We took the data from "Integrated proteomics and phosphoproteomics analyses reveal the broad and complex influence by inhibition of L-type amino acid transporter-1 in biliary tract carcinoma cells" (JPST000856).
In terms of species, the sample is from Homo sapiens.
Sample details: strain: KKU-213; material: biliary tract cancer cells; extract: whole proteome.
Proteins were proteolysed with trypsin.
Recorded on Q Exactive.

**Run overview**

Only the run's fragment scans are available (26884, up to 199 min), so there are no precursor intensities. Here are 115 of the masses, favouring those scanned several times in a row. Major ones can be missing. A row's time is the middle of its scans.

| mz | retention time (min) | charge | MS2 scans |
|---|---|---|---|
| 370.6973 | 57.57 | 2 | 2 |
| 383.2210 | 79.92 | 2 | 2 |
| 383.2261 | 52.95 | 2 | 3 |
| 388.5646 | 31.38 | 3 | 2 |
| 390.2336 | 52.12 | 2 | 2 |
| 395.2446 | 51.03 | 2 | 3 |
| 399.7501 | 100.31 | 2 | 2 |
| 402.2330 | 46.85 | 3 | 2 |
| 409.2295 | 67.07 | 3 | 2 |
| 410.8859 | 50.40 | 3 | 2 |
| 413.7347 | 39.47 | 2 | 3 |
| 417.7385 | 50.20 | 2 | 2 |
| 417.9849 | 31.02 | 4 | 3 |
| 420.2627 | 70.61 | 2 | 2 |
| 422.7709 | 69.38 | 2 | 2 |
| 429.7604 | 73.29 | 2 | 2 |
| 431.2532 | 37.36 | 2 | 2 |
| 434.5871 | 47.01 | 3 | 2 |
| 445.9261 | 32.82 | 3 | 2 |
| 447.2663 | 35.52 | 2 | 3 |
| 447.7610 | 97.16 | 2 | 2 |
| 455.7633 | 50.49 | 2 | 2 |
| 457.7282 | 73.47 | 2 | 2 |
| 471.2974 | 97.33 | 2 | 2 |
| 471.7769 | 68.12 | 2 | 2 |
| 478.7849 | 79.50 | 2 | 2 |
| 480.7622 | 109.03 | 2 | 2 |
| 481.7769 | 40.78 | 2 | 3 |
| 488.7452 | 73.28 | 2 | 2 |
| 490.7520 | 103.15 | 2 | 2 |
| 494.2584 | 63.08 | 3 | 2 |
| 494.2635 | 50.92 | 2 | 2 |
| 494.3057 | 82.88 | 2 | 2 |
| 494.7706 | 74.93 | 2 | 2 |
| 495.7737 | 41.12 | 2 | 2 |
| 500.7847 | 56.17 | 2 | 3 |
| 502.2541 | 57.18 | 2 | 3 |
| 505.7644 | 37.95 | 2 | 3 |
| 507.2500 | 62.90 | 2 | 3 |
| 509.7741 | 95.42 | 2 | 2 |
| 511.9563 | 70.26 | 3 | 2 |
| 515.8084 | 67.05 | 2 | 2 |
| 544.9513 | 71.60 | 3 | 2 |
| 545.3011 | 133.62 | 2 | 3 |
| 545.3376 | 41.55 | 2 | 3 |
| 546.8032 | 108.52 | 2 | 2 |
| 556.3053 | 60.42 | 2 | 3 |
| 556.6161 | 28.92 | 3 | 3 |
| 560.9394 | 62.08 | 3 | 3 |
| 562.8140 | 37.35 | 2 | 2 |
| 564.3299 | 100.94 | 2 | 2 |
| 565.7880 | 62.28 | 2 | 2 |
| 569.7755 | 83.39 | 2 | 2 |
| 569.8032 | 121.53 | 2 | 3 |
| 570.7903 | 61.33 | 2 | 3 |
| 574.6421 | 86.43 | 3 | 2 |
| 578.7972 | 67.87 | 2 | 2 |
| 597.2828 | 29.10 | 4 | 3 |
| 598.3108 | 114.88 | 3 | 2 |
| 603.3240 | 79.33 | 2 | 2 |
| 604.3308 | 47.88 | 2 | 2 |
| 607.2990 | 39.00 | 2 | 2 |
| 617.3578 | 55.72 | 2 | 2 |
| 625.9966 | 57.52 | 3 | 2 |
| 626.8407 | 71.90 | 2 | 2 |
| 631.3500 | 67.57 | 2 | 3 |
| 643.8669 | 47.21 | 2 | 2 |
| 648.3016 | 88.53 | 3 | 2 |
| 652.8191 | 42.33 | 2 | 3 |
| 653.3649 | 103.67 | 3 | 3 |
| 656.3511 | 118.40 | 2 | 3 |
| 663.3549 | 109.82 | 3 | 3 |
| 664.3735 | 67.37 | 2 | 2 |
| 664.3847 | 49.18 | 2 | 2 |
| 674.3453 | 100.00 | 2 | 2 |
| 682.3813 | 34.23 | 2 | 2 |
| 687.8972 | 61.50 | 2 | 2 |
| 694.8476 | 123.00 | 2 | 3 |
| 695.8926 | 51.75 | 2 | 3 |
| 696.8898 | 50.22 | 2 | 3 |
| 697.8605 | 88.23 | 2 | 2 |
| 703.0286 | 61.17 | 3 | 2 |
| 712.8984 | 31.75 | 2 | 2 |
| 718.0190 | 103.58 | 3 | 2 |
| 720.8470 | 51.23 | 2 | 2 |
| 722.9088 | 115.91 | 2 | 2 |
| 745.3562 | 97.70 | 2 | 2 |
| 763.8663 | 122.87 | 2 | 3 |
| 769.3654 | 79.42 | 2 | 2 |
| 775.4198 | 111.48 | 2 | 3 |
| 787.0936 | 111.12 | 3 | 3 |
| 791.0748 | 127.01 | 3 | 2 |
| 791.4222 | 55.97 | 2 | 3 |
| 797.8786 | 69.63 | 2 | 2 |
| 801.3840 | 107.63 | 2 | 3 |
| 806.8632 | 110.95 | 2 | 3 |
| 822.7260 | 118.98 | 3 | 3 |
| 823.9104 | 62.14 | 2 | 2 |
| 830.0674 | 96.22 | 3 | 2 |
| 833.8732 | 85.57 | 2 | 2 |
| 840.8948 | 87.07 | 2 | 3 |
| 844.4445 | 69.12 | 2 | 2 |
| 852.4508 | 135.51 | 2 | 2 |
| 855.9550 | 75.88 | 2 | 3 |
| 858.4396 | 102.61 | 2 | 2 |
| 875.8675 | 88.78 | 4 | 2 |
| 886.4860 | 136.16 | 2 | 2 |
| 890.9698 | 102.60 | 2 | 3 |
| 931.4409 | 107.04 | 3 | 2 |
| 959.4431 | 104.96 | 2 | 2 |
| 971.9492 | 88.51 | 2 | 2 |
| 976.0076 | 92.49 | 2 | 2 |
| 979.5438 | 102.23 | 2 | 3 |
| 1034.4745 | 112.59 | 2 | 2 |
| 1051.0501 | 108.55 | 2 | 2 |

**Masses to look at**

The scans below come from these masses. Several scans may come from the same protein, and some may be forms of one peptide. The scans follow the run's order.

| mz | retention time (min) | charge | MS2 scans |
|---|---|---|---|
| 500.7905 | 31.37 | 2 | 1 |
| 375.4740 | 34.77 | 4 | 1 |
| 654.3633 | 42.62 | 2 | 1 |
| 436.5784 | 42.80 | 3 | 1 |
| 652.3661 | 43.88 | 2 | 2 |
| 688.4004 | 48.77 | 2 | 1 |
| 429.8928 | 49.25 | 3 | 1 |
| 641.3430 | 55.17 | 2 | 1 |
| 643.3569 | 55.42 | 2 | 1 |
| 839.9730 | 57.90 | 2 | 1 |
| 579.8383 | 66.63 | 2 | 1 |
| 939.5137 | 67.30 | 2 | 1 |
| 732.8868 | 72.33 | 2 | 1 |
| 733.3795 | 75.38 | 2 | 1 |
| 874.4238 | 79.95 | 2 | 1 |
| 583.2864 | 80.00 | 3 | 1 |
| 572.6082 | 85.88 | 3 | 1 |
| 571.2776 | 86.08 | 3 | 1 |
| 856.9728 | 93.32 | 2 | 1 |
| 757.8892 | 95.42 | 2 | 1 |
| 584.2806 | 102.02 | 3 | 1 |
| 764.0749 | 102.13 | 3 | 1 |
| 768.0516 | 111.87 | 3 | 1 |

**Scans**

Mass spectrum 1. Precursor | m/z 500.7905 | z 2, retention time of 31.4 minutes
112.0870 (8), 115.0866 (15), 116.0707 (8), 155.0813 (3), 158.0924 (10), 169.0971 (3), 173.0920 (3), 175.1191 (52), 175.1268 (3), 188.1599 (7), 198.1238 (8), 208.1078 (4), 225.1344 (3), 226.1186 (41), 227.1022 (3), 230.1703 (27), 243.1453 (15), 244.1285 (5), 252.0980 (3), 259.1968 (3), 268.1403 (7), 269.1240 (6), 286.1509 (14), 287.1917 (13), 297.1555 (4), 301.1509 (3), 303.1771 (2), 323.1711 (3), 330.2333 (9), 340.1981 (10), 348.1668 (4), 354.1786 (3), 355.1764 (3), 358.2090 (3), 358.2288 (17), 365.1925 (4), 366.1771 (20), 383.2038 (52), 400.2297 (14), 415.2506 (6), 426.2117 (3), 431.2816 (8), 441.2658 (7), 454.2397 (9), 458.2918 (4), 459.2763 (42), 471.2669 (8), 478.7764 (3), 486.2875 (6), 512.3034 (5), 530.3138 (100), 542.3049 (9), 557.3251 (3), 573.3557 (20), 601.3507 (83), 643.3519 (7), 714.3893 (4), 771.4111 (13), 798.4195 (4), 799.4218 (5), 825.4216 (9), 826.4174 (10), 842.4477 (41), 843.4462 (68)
Putative IDs:
  [TMT6plex]-GATAAPQR (99%)
Protein: WW domain-binding protein 11 (WBP11, Q9Y2W2)
Marked peaks: Imm-R-17 112.09, internal AT-18 155.08, y1-17 158.09, internal AP 169.10, internal AT 173.09, y1 175.12, internal PQ-28 198.12, internal PQ 226.12, tag ion 230.17, internal ATA 244.13, a1 259.20, y2-17 286.15, b1 287.19, internal APQ 297.16, y2 303.18, a2 330.23, b2 358.23, y3-17 383.20, y3 400.23, a3 431.28, b3-18 441.27, y4-17 454.24, b3 459.28, y4 471.27, b4-18 512.30, b4 530.31, y5 542.30, a5 573.36, b5 601.35, y6 643.35, y7 714.39

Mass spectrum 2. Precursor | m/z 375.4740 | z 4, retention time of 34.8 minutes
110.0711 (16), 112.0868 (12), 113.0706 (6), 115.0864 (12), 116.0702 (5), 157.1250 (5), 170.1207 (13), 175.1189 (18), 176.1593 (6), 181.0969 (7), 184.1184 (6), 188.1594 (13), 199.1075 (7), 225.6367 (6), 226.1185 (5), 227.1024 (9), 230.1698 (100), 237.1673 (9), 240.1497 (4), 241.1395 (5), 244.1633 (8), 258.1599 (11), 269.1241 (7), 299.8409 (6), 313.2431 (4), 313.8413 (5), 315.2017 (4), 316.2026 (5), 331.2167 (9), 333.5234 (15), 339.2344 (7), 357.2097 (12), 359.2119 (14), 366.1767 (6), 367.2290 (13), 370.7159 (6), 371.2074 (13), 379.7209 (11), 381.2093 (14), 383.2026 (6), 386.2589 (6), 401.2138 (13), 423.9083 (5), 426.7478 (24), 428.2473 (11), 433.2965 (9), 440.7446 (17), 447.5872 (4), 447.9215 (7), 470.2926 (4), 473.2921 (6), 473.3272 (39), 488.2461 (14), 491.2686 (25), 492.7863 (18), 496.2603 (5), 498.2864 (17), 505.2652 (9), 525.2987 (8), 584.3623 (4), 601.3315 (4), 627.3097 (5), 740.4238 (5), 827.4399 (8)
Putative IDs:
  [TMT6plex]-ERPEREPK[TMT6plex] (98%)
Protein: SH3 domain-containing kinase-binding protein 1 (SH3KBP1, Q96B97)
Marked peaks: Imm-R-17 112.09, tag ion 230.17, y2(2+) 237.17, b2(2+) 258.16, b5(3+) 299.84, a1 331.22, b1 359.21, b4(2+) 371.21, internal RPE 383.20, b5-17(2+) 440.74, y2 473.33, y6(2+) 492.79, b2-17 498.29, b6-17(2+) 505.27, y3-18 584.36
Likely co-fragmented peptide: [TMT6plex]-HTGISPER [z=3] - y1 175.12, y3 401.21, y4 488.25, b3 525.30, y5 601.33

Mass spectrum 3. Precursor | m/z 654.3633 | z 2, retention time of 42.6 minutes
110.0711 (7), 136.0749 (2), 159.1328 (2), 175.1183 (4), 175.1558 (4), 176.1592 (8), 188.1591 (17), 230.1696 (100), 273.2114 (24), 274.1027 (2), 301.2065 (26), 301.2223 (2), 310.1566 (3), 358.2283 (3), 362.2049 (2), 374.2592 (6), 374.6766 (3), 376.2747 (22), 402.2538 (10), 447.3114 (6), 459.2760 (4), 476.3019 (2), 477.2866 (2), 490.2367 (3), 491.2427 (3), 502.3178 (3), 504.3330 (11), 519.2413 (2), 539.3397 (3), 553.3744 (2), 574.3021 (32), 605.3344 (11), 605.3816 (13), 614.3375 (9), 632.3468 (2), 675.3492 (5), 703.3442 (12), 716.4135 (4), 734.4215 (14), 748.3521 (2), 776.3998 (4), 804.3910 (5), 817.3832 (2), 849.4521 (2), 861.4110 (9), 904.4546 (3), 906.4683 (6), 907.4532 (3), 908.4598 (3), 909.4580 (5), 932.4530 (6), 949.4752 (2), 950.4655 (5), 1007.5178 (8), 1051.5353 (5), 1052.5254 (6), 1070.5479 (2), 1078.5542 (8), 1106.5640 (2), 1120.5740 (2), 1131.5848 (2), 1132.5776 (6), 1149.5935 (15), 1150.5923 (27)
Putative IDs:
  [TMT6plex]-ATGDETGAK[TMT6plex] (99%)
Protein: Small ribosomal subunit protein eS1 (RPS3A, P61247)
Marked peaks: tag ion 230.17, a1 273.21, internal TGD 274.10, b1 301.21, a2 374.26, y1 376.27, b2 402.25, y2 447.31, b3 459.28, y3 504.33, b4 574.30, y4 605.38, a5 675.35, b5 703.34, y5-18 716.41, y5 734.42, a6 776.40, b6 804.39, y6 849.45, b7 861.41, a8 904.45, y7 906.47, b8 932.45, y8 1007.52

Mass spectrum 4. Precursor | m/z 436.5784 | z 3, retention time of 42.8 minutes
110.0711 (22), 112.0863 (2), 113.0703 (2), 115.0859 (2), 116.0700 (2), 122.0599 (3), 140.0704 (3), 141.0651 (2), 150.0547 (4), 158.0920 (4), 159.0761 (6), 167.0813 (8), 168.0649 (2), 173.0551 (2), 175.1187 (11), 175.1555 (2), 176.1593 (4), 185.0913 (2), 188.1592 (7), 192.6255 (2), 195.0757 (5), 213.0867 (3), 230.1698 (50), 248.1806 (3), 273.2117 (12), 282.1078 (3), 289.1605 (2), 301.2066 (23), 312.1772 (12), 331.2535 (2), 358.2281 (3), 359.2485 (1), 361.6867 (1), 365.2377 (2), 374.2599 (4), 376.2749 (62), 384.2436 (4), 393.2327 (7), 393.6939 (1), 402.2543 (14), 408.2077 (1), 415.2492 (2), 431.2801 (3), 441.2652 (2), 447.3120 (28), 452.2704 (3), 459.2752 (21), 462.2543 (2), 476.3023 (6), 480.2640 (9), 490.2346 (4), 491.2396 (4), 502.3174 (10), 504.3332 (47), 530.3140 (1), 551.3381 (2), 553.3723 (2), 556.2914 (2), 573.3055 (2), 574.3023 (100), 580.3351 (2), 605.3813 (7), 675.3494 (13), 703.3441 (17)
Same neutral mass as scan 3, at another charge and at about the same time. The peaks in common include scan 3's b2, b3, b4, b5, y1, y2, y3 and y4.
Putative IDs:
  [TMT6plex]-ATGDETGAK[TMT6plex] (99%)
Protein: Small ribosomal subunit protein eS1 (RPS3A, P61247)
Marked peaks: internal TG-18 141.07, internal TG 159.08, internal GD 173.06, tag ion 230.17, a1 273.21, b1 301.21, y1-17 359.25, a2 374.26, y1 376.27, b2-18 384.24, b2 402.25, a3 431.28, b3-18 441.27, y2 447.31, b3 459.28, y3 504.33, b4-18 556.29, b4 574.30, y4 605.38, a5 675.35, b5 703.34

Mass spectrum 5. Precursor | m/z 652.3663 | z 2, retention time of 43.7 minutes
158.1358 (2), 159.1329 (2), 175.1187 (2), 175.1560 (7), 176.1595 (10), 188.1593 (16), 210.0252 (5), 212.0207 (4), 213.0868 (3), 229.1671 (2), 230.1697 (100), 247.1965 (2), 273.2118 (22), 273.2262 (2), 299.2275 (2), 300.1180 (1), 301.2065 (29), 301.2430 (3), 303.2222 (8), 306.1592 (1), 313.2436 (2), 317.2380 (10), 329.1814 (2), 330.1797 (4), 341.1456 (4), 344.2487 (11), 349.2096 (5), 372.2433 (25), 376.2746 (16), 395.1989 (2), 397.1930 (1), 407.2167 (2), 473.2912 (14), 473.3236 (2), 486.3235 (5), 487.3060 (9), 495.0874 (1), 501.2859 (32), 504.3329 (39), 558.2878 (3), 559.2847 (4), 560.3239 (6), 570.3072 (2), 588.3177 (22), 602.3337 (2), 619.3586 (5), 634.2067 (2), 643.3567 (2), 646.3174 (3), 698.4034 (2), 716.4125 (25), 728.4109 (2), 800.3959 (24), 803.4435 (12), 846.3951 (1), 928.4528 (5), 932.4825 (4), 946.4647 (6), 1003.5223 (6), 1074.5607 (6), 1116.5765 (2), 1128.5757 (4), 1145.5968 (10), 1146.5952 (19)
Putative IDs:
  [TMT6plex]-AAESPDQK[TMT6plex] (99%)
Protein: Monocarboxylate transporter 1 (SLC16A1, P53985)
Marked peaks: internal PD 213.09, tag ion 230.17, a1 273.21, internal SPD 300.12, b1 301.21, internal PDQ 341.15, a2 344.25, b2 372.24, y1 376.27, a3 473.29, y2-18 486.32, y2-17 487.31, b3 501.29, y2 504.33, a4 560.32, b4-18 570.31, b4 588.32, y3-17 602.33, y3 619.36, parent-18(2+) 643.36, y4-18 698.40, y4 716.41, b6 800.40, y5 803.44, b7 928.45, y6 932.48, y7 1003.52

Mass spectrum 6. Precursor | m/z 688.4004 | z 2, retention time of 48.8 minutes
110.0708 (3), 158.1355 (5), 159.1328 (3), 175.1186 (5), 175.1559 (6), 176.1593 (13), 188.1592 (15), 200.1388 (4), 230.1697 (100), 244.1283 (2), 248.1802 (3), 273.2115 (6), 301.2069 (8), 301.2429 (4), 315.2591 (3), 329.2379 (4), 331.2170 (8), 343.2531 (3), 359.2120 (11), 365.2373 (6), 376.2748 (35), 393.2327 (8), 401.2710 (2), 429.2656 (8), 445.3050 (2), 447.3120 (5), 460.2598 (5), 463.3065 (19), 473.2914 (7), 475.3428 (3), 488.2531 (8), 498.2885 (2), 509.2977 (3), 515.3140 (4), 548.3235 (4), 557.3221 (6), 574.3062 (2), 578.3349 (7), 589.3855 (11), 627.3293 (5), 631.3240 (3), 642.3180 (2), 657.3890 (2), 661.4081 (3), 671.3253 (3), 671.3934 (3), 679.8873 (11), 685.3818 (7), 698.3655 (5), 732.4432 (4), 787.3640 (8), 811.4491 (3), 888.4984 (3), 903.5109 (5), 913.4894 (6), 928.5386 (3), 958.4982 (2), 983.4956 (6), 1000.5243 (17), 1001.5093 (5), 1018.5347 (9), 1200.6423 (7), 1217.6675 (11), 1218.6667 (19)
Putative IDs:
  [TMT6plex]-EREALGDK[TMT6plex] (99%)
Protein: Ribosome production factor 1 (RPF1, Q9H9Y2)
Marked peaks: tag ion 230.17, a1 331.22, b1 359.21, y1 376.27, y2-18 473.29, b2-17 498.29, y7(2+) 509.30, b2 515.31, y3 548.32, b3-17 627.33, y4 661.41, parent-17(2+) 679.89, b4-17 698.37, y5 732.44, b5-17 811.45, b7-17 983.50, b7 1000.52

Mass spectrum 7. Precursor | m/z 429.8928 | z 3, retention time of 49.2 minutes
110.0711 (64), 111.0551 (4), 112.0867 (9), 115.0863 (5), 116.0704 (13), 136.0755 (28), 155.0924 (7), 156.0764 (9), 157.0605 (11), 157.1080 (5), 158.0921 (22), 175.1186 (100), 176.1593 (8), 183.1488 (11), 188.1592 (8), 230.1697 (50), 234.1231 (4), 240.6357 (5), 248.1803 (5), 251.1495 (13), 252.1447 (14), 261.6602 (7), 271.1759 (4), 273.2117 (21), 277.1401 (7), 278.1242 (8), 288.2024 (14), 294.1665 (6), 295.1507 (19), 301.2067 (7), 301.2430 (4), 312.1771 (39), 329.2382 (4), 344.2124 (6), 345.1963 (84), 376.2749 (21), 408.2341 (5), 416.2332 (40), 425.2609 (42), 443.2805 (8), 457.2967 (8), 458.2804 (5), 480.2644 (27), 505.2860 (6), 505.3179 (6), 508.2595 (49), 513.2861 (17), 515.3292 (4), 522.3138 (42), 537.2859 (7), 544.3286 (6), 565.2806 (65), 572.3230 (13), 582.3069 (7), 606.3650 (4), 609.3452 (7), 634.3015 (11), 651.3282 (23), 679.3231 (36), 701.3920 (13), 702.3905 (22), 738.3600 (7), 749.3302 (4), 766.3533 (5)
Putative IDs:
  [TMT6plex]-DYGNSPLHR (99%)
Protein: Polypyrimidine tract-binding protein 1 (PTBP1, P26599)
Marked peaks: Imm-H 110.07, Imm-R-17 112.09, Imm-Y 136.08, y1-18 157.11, y1-17 158.09, y1 175.12, tag ion 230.17, internal LH 251.15, y4(2+) 261.66, y2-18 294.17, y2-17 295.15, y2 312.18, b1 345.20, y3-17 408.23, y3 425.26, a2 480.26, y4-17 505.29, b2 508.26, y4 522.31, a3 537.29, b3 565.28, y5 609.35, a4 651.33, b4 679.32, a5 738.36, b5-17 749.33, b5 766.35

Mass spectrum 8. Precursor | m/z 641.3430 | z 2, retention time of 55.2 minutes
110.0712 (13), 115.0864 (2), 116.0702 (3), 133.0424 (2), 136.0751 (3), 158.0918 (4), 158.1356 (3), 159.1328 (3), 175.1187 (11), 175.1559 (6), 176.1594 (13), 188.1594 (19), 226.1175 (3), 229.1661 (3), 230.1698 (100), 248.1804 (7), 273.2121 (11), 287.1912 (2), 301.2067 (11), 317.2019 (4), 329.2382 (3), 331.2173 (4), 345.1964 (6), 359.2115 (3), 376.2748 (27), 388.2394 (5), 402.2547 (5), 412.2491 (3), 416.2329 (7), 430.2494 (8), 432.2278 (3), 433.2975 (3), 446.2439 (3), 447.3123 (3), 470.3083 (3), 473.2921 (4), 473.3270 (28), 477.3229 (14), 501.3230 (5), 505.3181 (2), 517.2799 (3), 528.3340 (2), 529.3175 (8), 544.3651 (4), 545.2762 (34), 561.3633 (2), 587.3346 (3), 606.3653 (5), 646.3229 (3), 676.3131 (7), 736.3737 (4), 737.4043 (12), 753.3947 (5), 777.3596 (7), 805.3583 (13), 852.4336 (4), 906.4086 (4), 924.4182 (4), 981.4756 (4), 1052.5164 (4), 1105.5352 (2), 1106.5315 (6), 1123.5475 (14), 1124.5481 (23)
Putative IDs:
  [TMT6plex]-AEDMETK[TMT6plex] (99%)
Protein: Cytochrome c oxidase subunit 6B1 (COX6B1, P14854)
Marked peaks: tag ion 230.17, a1 273.21, b1 301.21, y1 376.27, a2 402.25, b2 430.25, y2 477.32, a3 517.28, b3 545.28, y3 606.37, b4 676.31, y4 737.40, a5 777.36, b5 805.36, y5 852.43, b6 906.41, y6 981.48

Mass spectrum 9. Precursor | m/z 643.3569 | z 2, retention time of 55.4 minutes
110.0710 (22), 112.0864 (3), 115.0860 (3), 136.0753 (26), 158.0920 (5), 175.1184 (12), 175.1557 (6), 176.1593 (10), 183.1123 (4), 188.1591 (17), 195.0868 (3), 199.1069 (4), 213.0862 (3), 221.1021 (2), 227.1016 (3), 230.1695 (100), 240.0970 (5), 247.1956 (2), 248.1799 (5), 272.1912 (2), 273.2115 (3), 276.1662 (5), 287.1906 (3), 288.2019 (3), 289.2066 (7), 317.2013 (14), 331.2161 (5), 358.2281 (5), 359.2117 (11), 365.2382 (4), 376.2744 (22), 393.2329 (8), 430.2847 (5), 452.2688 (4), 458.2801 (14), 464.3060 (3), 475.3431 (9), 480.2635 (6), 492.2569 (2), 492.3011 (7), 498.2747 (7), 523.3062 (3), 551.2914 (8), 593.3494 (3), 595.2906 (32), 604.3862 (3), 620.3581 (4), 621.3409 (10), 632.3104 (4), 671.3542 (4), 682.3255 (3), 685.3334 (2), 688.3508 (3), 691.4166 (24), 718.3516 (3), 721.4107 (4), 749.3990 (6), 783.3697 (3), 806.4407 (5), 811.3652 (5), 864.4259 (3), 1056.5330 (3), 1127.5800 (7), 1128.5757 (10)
Putative IDs:
  [TMT6plex]-SYN[Deamidated]SEVK[TMT6plex] (99%)
Protein: CD109 antigen (CD109, Q6YHK3)
Marked peaks: Imm-Y 136.08, tag ion 230.17, a1 289.21, b1 317.20, y1 376.27, a2 452.27, y2 475.34, b2 480.26, b3 595.29, y3 604.39, b4 682.33, y4 691.42, a5 783.37, y5 806.44, b5 811.37

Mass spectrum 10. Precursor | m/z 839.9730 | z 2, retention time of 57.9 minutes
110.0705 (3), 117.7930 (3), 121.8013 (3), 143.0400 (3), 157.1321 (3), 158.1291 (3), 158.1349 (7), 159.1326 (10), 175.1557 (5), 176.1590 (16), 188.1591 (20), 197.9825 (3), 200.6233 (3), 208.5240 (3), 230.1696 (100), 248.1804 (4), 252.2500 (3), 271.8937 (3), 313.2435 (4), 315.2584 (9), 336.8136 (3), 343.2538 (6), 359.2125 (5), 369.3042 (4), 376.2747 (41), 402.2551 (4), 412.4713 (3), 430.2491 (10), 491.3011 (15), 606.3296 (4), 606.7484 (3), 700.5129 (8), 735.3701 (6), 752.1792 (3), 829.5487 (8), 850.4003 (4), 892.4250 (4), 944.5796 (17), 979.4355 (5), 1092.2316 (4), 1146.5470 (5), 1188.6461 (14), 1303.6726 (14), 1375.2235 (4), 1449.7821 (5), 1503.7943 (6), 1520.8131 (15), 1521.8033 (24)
Putative IDs:
  [TMT6plex]-IK[TMT6plex]EDEDDK[TMT6plex] (99%)
Protein: Endoplasmin (HSP90B1, P14625) (or a close relative)
Marked peaks: tag ion 230.17, a1 315.26, b1 343.25, y1 376.27, y2 491.30, y3 606.33, b2 700.51, y4 735.37, b3 829.55, y5 850.40, b4 944.58, y6 979.44, b6 1188.65, b7 1303.67

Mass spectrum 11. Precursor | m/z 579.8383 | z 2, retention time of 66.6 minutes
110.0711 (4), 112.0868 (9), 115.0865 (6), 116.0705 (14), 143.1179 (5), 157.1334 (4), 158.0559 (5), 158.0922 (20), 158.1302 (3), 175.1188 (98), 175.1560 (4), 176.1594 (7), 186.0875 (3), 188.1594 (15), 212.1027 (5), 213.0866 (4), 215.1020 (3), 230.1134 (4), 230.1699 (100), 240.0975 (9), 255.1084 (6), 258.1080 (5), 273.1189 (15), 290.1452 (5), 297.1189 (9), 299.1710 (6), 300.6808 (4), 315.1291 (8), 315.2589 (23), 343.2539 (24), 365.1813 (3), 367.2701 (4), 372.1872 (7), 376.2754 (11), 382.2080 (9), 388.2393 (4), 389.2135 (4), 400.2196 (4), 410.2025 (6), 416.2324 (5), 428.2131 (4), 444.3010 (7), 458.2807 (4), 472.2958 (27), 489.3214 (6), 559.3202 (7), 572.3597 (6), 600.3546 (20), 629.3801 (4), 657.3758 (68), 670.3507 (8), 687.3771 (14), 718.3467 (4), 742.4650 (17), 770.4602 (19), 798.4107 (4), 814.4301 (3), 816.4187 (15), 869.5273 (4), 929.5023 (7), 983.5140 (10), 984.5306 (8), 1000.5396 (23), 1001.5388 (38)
Putative IDs:
  [TMT6plex]-IEQGIVDR (99%)
Protein: Volume-regulated anion channel subunit LRRC8A (LRRC8A, Q8IWT6)
Marked peaks: Imm-R-17 112.09, y1-17 158.09, y1 175.12, internal QG 186.09, internal VD 215.10, internal EQ-28 230.11, tag ion 230.17, internal EQ-18 240.10, internal EQ 258.11, y2-17 273.12, y2 290.15, internal EQG-18 297.12, internal QGI 299.17, internal EQG 315.13, a1 315.26, b1 343.25, y3-17 372.19, y3 389.21, internal EQGI 428.21, a2 444.30, b2 472.30, y5 559.32, a3 572.36, b3 600.35, a4 629.38, b4 657.38, y6-17 670.35, y6 687.38, a5 742.47, b5 770.46, y7-18 798.41, y7 816.42, b6 869.53

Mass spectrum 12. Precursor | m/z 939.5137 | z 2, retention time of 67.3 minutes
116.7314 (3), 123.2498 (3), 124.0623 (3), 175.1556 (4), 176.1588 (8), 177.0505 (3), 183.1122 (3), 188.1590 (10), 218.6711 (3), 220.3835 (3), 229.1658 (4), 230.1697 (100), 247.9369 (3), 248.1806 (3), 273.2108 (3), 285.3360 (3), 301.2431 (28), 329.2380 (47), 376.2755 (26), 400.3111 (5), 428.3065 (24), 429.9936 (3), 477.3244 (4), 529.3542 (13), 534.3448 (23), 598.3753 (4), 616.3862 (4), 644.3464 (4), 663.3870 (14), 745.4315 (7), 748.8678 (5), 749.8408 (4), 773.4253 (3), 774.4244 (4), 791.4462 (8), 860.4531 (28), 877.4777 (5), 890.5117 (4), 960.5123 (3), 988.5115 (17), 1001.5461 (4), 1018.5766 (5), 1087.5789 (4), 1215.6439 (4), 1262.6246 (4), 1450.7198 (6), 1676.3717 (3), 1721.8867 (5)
Putative IDs:
  [TMT6plex]-VVTSEDQVQEGTK[TMT6plex] (99%)
Protein: Cytoskeleton-associated protein 2 (CKAP2, Q8WWK9)
Marked peaks: tag ion 230.17, a1 301.24, b1 329.24, y1 376.28, a2 400.31, b2 428.31, y2 477.32, b3 529.35, y3 534.34, b4-18 598.38, b4 616.39, y4 663.39, b5 745.43, y5-17 774.42, y5 791.45, b6 860.45, y6 890.51, b7 988.51, y7-17 1001.55, y7 1018.58, b8 1087.58, b9 1215.64, y11 1450.72

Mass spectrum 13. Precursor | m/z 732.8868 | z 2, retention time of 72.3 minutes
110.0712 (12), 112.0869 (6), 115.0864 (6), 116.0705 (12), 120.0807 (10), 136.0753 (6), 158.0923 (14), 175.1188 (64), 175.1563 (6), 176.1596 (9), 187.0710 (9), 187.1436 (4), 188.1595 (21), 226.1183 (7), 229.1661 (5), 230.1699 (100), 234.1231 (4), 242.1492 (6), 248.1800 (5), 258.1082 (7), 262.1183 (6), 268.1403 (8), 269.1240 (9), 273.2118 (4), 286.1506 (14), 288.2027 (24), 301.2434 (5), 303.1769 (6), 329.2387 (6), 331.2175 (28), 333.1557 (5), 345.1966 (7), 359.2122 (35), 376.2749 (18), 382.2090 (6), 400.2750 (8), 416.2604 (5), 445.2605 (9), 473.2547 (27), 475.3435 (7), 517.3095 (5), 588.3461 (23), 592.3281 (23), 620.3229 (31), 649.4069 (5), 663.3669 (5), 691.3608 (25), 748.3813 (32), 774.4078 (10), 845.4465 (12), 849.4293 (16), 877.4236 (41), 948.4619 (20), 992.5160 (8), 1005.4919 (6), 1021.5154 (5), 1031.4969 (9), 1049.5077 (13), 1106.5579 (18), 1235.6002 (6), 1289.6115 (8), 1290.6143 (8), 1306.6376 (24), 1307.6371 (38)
Putative IDs:
  [TMT6plex]-ENFAGEATLQR (99%)
Protein: Apolipoprotein B-100 (APOB, P04114)
Marked peaks: Imm-R-17 112.09, Imm-F 120.08, y1-17 158.09, y1 175.12, internal GE 187.07, tag ion 230.17, internal NF-28 234.12, internal LQ 242.15, internal AGE 258.11, internal NF 262.12, y2-17 286.15, y2 303.18, a1 331.22, internal NFA 333.16, b1 359.21, y3 416.26, a2 445.26, b2 473.25, y4 517.31, y5 588.35, a3 592.33, b3 620.32, a4 663.37, b4 691.36, b5 748.38, y7 774.41, y8 845.45, a6 849.43, b6 877.42, b7 948.46, y9 992.52, a8 1021.52, b8-18 1031.50, b8 1049.51, y10 1106.56

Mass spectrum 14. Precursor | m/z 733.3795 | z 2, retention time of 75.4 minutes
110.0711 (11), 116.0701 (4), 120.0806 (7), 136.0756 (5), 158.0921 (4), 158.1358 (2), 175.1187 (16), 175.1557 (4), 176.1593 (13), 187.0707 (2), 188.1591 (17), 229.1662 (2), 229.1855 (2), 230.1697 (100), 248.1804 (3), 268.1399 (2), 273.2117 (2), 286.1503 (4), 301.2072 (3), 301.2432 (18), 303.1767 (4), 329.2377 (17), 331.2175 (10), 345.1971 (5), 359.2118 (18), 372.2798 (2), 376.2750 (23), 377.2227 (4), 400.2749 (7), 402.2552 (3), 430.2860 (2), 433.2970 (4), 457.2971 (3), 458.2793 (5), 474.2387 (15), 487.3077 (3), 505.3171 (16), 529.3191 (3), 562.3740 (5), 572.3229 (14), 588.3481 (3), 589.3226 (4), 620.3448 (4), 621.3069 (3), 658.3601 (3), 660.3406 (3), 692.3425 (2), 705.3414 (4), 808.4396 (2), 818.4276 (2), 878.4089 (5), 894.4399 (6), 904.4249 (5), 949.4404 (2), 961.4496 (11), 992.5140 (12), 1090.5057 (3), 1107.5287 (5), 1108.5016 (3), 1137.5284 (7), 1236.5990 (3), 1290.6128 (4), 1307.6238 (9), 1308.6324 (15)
Against scan 13, this peptide measures about 0.99 Da heavier. Shared peaks include scan 13's b1, y1, y2, y5 and y9. Shifted by that mass: that scan's b2 to 474.24, b3 to 621.31, b4 to 692.34, b6 to 878.41, b7 to 949.44.
Putative IDs:
  [TMT6plex]-EN[Deamidated]FAGEATLQR (99%)
Protein: Apolipoprotein B-100 (APOB, P04114)
Marked peaks: Imm-F 120.08, y1-17 158.09, y1 175.12, tag ion 230.17, y2-17 286.15, y2 303.18, a1 331.22, b1 359.21, b2 474.24, y5 588.35, b3 621.31, b4 692.34, b6 878.41, b7 949.44, y9 992.51, y10-17 1090.51

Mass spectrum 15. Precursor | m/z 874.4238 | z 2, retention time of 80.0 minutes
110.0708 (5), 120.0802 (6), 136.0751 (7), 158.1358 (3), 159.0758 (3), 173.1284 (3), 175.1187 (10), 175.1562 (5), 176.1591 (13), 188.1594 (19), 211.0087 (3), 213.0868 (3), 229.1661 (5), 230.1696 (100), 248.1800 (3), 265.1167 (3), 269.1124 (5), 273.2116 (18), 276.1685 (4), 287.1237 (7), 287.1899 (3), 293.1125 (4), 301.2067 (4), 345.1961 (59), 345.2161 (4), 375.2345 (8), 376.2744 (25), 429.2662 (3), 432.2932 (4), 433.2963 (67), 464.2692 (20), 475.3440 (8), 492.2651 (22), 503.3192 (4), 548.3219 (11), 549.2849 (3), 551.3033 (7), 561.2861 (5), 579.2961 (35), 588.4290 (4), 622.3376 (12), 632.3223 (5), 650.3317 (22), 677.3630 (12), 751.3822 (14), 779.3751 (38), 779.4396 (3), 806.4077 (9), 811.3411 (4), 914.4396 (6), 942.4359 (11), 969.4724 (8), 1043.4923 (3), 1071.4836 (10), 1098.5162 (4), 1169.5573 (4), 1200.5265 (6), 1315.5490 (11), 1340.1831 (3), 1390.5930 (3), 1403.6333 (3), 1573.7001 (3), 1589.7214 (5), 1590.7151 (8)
Putative IDs:
  [TMT6plex]-DFSAEYEEDGK[TMT6plex] (99%)
Protein: Apolipoprotein B-100 (APOB, P04114)
Marked peaks: Imm-F 120.08, Imm-Y 136.08, internal SA 159.08, tag ion 230.17, internal EY-28 265.12, internal EY 293.11, b1 345.20, y1 376.27, y2 433.30, a2 464.27, b2 492.27, y3 548.32, a3 551.30, b3-18 561.29, b3 579.30, a4 622.34, b4-18 632.32, b4 650.33, y4 677.36, a5 751.38, b5 779.38, y5 806.41, a6 914.44, b6 942.44, y6 969.47, a7 1043.49, b7 1071.48, y7 1098.52, y8 1169.56, b8 1200.53, b9 1315.55, y10 1403.63

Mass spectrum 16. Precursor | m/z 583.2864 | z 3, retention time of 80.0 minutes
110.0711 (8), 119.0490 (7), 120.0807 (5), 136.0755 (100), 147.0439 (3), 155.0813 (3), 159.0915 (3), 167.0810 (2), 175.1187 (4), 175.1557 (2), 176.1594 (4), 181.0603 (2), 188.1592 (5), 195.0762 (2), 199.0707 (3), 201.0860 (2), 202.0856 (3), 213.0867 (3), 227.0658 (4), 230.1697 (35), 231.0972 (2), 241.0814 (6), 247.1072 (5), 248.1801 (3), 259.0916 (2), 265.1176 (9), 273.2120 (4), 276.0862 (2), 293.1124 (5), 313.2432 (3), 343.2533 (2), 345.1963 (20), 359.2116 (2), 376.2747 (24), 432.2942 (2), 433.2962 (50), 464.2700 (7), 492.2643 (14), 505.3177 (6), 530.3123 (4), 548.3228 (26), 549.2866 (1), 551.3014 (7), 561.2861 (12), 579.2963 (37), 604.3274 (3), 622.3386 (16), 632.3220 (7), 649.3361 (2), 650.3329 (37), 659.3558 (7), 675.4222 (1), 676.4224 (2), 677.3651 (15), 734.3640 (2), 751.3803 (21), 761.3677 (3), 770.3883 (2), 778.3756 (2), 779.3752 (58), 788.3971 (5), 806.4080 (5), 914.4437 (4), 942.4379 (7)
Same neutral mass as scan 15, in a different charge state and at about the same time. Recurring here: that scan's b4, b5, b6, y1, y2, y3, y4 and y5.
Putative IDs:
  [TMT6plex]-DFSAEYEEDGK[TMT6plex] (99%)
Protein: Apolipoprotein B-100 (APOB, P04114)
Marked peaks: Imm-F 120.08, Imm-Y 136.08, internal AE 201.09, tag ion 230.17, internal EE-28 231.10, internal EE-18 241.08, internal EE 259.09, internal EY-28 265.12, internal EY 293.11, b1 345.20, y1 376.27, y2 433.30, a2 464.27, b2 492.26, y3-18 530.31, y3 548.32, a3 551.30, b3-18 561.29, b3 579.30, a4 622.34, b4-18 632.32, b4 650.33, y4-18 659.36, y4 677.37, a5 751.38, b5-18 761.37, b5 779.38, y5-18 788.40, y5 806.41, a6 914.44, b6 942.44

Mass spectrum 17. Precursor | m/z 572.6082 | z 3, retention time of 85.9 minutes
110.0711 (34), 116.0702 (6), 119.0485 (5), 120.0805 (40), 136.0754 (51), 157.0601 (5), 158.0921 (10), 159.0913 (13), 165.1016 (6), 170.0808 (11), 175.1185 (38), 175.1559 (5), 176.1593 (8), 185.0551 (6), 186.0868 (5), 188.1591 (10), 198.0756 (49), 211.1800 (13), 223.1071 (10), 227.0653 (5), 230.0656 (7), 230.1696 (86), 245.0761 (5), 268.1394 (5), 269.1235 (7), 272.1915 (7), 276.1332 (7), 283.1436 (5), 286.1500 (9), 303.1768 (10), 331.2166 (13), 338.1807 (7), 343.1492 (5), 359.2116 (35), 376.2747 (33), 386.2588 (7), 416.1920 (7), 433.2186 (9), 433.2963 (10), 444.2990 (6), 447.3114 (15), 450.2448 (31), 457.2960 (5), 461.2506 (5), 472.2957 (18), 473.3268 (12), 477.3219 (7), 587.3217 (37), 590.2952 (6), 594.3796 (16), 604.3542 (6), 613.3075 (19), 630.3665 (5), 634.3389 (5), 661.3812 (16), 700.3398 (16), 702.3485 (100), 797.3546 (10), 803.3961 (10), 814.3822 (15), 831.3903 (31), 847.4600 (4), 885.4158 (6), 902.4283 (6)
Putative IDs:
  [TMT6plex]-EIDDEANSYFQR (99%)
Protein: CCR4-NOT transcription complex subunit 1 (CNOT1, A5YKK6)
Marked peaks: Imm-F 120.08, Imm-Y 136.08, y1-17 158.09, y1 175.12, internal AN 186.09, internal DE-18 227.07, tag ion 230.17, internal DE 245.08, internal FQ 276.13, y2-17 286.15, y2 303.18, a1 331.22, b1 359.21, y3-17 433.22, a2 444.30, y3 450.24, b2 472.30, b3 587.32, y4 613.31, y5 700.34, b4 702.35, y6-17 797.35, a5 803.40, y6 814.38, b5 831.39, y7 885.42, b6 902.43

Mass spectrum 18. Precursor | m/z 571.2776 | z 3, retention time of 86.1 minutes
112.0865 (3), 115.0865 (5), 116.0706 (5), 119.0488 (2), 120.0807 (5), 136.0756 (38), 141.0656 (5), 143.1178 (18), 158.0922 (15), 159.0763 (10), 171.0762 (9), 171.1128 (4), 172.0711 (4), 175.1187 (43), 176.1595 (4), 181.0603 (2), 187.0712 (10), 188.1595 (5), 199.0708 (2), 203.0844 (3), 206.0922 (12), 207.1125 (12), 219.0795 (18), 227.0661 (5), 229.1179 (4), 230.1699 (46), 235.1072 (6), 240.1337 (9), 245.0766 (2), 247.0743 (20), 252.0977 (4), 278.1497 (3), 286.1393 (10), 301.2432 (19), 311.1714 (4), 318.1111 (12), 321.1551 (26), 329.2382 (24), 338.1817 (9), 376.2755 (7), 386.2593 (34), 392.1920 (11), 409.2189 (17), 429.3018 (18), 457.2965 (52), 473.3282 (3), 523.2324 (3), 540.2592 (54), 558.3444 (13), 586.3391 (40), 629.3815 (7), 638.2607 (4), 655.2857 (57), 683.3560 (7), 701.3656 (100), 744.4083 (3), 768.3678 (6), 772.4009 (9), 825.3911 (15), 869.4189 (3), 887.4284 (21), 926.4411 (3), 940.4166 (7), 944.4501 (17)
Putative IDs:
  [TMT6plex]-VGAEDADGIDMAYR (99%)
Protein: Alanine--tRNA ligase, cytoplasmic (AARS1, P49588)
Marked peaks: Imm-R-17 112.09, Imm-Y 136.08, internal GI-28 143.12, y1-17 158.09, internal DA-28 159.08, internal GI 171.11, y1 175.12, internal DA 187.07, internal MA 203.08, internal AY-28 207.11, internal DM-28 219.08, internal ED-18 227.07, internal ID 229.12, tag ion 230.17, internal AY 235.11, internal ED 245.08, internal DM 247.07, internal DGI 286.14, a1 301.24, internal DMA 318.11, y2-17 321.16, b1 329.24, y2 338.18, b2 386.26, y3-17 392.19, y3 409.22, a3 429.30, b3 457.30, y4-17 523.23, y4 540.26, a4 558.34, b4 586.34, y5-17 638.26, y5 655.29, b5-18 683.36, b5 701.37, a6 744.41, y6 768.37, b6 772.40, y7 825.39, b7-18 869.42, b7 887.43, b8-18 926.44, y8 940.42, b8 944.45

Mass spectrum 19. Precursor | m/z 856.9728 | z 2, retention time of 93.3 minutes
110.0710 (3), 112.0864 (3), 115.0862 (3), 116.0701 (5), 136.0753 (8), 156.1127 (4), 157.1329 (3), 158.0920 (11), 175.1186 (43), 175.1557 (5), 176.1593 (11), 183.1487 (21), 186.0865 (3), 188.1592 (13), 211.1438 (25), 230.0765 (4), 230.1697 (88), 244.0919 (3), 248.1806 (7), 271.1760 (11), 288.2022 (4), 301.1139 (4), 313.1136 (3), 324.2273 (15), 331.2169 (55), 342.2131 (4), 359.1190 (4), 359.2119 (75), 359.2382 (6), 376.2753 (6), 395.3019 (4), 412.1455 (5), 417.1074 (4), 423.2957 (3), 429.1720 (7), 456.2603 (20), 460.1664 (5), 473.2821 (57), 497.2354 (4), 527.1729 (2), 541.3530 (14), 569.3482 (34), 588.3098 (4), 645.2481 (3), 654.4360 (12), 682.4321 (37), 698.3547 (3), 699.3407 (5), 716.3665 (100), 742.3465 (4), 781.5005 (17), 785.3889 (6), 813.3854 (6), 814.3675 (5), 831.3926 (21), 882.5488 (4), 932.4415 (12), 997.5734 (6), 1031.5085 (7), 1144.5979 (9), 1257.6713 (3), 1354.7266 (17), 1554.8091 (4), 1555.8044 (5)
Putative IDs:
  [TMT6plex]-EPLLVTN[Deamidated]GADNALR (99%)
Protein: WD repeat-containing protein 36 (WDR36, Q8NI36)
Marked peaks: Imm-R-17 112.09, y1-17 158.09, y1 175.12, internal PL-28 183.15, internal NA 186.09, internal PL 211.14, internal DN 230.08, tag ion 230.17, internal N[Deamidated]GA 244.09, y2-17 271.18, y2 288.20, internal ADN 301.11, internal PLL 324.23, a1 331.22, y3-17 342.21, internal N[Deamidated]GAD 359.12, b1 359.21, y3 359.24, internal PLLV 423.30, b2 456.26, y4 473.28, a3 541.35, b3 569.35, y5 588.31, a4 654.44, b4 682.43, y7-18 698.35, y7-17 699.34, y7 716.37, b5 781.50, y8-18 813.39, y8-17 814.37, y8 831.39, b6 882.55, y9 932.44, b7 997.57, y10 1031.51, y11 1144.60, y12 1257.67

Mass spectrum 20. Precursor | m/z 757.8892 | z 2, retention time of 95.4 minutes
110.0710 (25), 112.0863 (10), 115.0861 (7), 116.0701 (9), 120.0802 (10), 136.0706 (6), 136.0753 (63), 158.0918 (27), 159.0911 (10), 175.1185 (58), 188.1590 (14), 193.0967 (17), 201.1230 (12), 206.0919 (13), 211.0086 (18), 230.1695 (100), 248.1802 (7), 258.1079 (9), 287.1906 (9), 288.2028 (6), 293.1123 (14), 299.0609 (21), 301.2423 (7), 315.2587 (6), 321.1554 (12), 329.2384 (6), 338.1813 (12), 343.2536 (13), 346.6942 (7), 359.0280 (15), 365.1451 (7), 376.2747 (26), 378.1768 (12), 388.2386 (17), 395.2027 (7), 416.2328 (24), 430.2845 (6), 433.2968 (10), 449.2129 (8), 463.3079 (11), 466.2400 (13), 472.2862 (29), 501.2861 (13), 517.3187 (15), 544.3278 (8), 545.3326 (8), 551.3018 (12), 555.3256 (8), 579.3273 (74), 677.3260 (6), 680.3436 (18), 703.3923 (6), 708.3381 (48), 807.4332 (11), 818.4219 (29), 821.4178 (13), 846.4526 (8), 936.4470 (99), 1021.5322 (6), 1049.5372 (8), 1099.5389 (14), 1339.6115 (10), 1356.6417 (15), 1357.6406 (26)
Putative IDs:
  [TMT6plex]-GEYEIDIAGYR (99%)
Protein: Pyruvate dehydrogenase phosphatase regulatory subunit, mitochondrial (PDPR, Q8NCN5)
Marked peaks: Imm-R-17 112.09, Imm-Y 136.08, y1-17 158.09, y1 175.12, tag ion 230.17, b1 287.19, internal EY 293.11, y2-17 321.16, y2 338.18, y3-17 378.18, a2 388.24, y3 395.20, b2 416.23, y4-17 449.21, y4 466.24, a3 551.30, y5 579.33, y6-17 677.33, a4 680.34, b4 708.34, y7 807.43, b5 821.42, b6 936.45, a7 1021.53, b7 1049.54, y9 1099.54

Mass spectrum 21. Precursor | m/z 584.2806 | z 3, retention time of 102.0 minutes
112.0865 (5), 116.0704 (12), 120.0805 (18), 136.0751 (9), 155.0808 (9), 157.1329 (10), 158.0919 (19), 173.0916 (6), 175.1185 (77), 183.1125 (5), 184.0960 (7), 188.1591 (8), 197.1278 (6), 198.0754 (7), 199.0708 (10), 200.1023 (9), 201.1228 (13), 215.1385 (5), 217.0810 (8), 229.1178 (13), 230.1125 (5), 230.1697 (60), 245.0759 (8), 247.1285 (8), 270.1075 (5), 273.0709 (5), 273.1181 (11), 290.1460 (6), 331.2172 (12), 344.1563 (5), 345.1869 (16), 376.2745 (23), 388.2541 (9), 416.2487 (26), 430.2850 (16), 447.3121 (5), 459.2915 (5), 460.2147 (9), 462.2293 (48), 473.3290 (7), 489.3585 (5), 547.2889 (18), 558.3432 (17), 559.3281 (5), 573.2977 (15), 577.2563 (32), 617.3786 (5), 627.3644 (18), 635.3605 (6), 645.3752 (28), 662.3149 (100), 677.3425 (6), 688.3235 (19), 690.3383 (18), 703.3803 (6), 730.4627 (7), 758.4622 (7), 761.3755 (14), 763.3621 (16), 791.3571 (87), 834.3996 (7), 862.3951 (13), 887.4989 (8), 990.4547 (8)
Putative IDs:
  [TMT6plex]-WMDEAQALDTADR (99%)
Protein: N-alpha-acetyltransferase 15, NatA auxiliary subunit (NAA15, Q9BXJ9)
Marked peaks: Imm-R-17 112.09, internal TA-18 155.08, y1-17 158.09, internal TA 173.09, y1 175.12, internal DT-18 199.07, internal AQ 200.10, internal LD-28 201.12, internal DT 217.08, internal LD 229.12, tag ion 230.17, internal DE 245.08, y2-17 273.12, y2 290.15, y3-17 344.16, a1 388.25, b1 416.25, y4 462.23, b2 547.29, y5 577.26, b3 662.31, y6 690.34, y7 761.38, a4 763.36, b4 791.36, a5 834.40, b5 862.40, b6 990.45

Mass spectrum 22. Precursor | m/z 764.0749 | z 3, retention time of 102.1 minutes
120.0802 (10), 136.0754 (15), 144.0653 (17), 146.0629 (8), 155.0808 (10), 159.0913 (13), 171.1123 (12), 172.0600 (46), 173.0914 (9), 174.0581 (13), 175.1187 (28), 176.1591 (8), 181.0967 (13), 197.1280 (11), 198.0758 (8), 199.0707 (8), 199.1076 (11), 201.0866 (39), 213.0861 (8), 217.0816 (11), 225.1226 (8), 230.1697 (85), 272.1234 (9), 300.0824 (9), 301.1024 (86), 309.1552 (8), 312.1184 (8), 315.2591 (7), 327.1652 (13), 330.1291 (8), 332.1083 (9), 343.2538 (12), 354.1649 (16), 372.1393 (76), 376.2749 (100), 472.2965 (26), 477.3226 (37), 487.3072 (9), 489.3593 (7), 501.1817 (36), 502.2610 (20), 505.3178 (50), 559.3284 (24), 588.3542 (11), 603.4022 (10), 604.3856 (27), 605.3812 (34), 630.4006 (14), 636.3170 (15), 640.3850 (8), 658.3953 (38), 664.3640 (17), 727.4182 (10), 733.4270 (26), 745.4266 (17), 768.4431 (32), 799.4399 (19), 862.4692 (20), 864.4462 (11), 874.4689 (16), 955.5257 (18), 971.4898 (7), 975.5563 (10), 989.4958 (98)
Putative IDs:
  [TMT6plex]-LESVSEDPTQLEEVEK[TMT6plex] (99%)
Protein: N-terminal kinase-like protein (SCYL1, Q96KG9)
Marked peaks: tag ion 230.17, internal PTQ-18 309.16, a1 315.26, internal PTQ 327.17, internal SED 332.11, b1 343.25, y1 376.27, b2 472.30, y2-18 487.31, y2 505.32, b3 559.33, y3 604.39, a4 630.40, b4-18 640.39, b4 658.40, b5-18 727.42, y4 733.43, b5 745.43, y5 862.47, b6 874.47, b7-18 971.49, y6 975.56, b7 989.50

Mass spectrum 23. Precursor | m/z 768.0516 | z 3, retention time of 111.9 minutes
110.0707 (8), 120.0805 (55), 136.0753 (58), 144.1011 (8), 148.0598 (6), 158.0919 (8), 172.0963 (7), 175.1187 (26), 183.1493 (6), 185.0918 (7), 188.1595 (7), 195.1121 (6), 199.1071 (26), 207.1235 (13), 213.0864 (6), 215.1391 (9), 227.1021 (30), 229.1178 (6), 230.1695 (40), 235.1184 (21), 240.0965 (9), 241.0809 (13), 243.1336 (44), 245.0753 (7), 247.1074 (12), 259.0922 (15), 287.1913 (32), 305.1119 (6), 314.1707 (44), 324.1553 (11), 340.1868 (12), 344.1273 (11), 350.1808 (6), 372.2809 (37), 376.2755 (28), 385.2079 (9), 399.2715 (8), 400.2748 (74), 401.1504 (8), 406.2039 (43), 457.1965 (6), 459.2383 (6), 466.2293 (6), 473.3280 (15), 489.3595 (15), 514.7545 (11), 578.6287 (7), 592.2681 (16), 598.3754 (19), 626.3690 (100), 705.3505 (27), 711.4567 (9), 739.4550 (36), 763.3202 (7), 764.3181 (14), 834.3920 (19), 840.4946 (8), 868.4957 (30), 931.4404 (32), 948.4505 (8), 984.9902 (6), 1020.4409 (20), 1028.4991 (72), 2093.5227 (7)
Putative IDs:
  [TMT6plex]-GIPELEQYDPPELADSSGR (99%)
Protein: N-terminal kinase-like protein (SCYL1, Q96KG9)
Marked peaks: Imm-Y 136.08, y1-17 158.09, y1 175.12, internal DP-28 185.09, internal PP 195.11, internal PE-28 199.11, internal DP 213.09, internal EL-28 215.14, internal PE 227.10, tag ion 230.17, internal EL 243.13, b1 287.19, internal ELA 314.17, internal PPE 324.16, internal IPE 340.19, a2 372.28, b2 400.27, y4 406.20, y9(2+) 466.23, y10(2+) 514.75, y6 592.27, a4 598.38, b4 626.37, y7 705.35, a5 711.46, b5 739.46, y8 834.39, b6 868.50, y9 931.44, y10 1028.50

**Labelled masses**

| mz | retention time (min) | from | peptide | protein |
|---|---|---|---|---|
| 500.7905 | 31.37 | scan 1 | [TMT6plex]-GATAAPQR | WBP11 |
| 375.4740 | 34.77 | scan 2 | [TMT6plex]-ERPEREPK[TMT6plex] | SH3KBP1 |
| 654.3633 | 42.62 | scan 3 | [TMT6plex]-ATGDETGAK[TMT6plex] | RPS3A |
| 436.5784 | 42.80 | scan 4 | [TMT6plex]-ATGDETGAK[TMT6plex] | RPS3A |
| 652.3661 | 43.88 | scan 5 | [TMT6plex]-AAESPDQK[TMT6plex] | SLC16A1 |
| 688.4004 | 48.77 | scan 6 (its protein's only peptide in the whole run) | [TMT6plex]-EREALGDK[TMT6plex] | RPF1 (rests on one peptide) |
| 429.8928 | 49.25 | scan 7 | [TMT6plex]-DYGNSPLHR | PTBP1 |
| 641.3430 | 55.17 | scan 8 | [TMT6plex]-AEDMETK[TMT6plex] | COX6B1 |
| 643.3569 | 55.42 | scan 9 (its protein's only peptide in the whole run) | [TMT6plex]-SYN[Deamidated]SEVK[TMT6plex] | CD109 (rests on one peptide) |
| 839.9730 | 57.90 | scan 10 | [TMT6plex]-IK[TMT6plex]EDEDDK[TMT6plex] | HSP90B1 (or a close relative) |
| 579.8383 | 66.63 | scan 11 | [TMT6plex]-IEQGIVDR | LRRC8A |
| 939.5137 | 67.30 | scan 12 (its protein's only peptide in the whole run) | [TMT6plex]-VVTSEDQVQEGTK[TMT6plex] | CKAP2 (rests on one peptide) |
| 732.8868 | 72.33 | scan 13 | [TMT6plex]-ENFAGEATLQR | APOB |
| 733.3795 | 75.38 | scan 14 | [TMT6plex]-EN[Deamidated]FAGEATLQR | APOB |
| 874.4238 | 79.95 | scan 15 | [TMT6plex]-DFSAEYEEDGK[TMT6plex] | APOB |
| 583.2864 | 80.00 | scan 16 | [TMT6plex]-DFSAEYEEDGK[TMT6plex] | APOB |
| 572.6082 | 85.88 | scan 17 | [TMT6plex]-EIDDEANSYFQR | CNOT1 |
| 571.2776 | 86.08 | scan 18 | [TMT6plex]-VGAEDADGIDMAYR | AARS1 |
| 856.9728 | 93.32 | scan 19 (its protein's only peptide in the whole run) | [TMT6plex]-EPLLVTN[Deamidated]GADNALR | WDR36 (rests on one peptide) |
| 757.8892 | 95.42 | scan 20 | [TMT6plex]-GEYEIDIAGYR | PDPR |
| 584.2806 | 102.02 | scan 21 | [TMT6plex]-WMDEAQALDTADR | NAA15 |
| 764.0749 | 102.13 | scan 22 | [TMT6plex]-LESVSEDPTQLEEVEK[TMT6plex] | SCYL1 |
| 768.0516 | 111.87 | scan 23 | [TMT6plex]-GIPELEQYDPPELADSSGR | SCYL1 |

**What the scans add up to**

- Scans 13, 14, 15 and 16: 2 peptides of Apolipoprotein B-100 (APOB, P04114). These scans cover residues 3548-3558 and 3953-3963 of its 4563 residues.
- Scans 22 and 23: 2 peptides of N-terminal kinase-like protein (SCYL1, Q96KG9). These scans cover residues 177-195 and 537-552 of its 808 residues.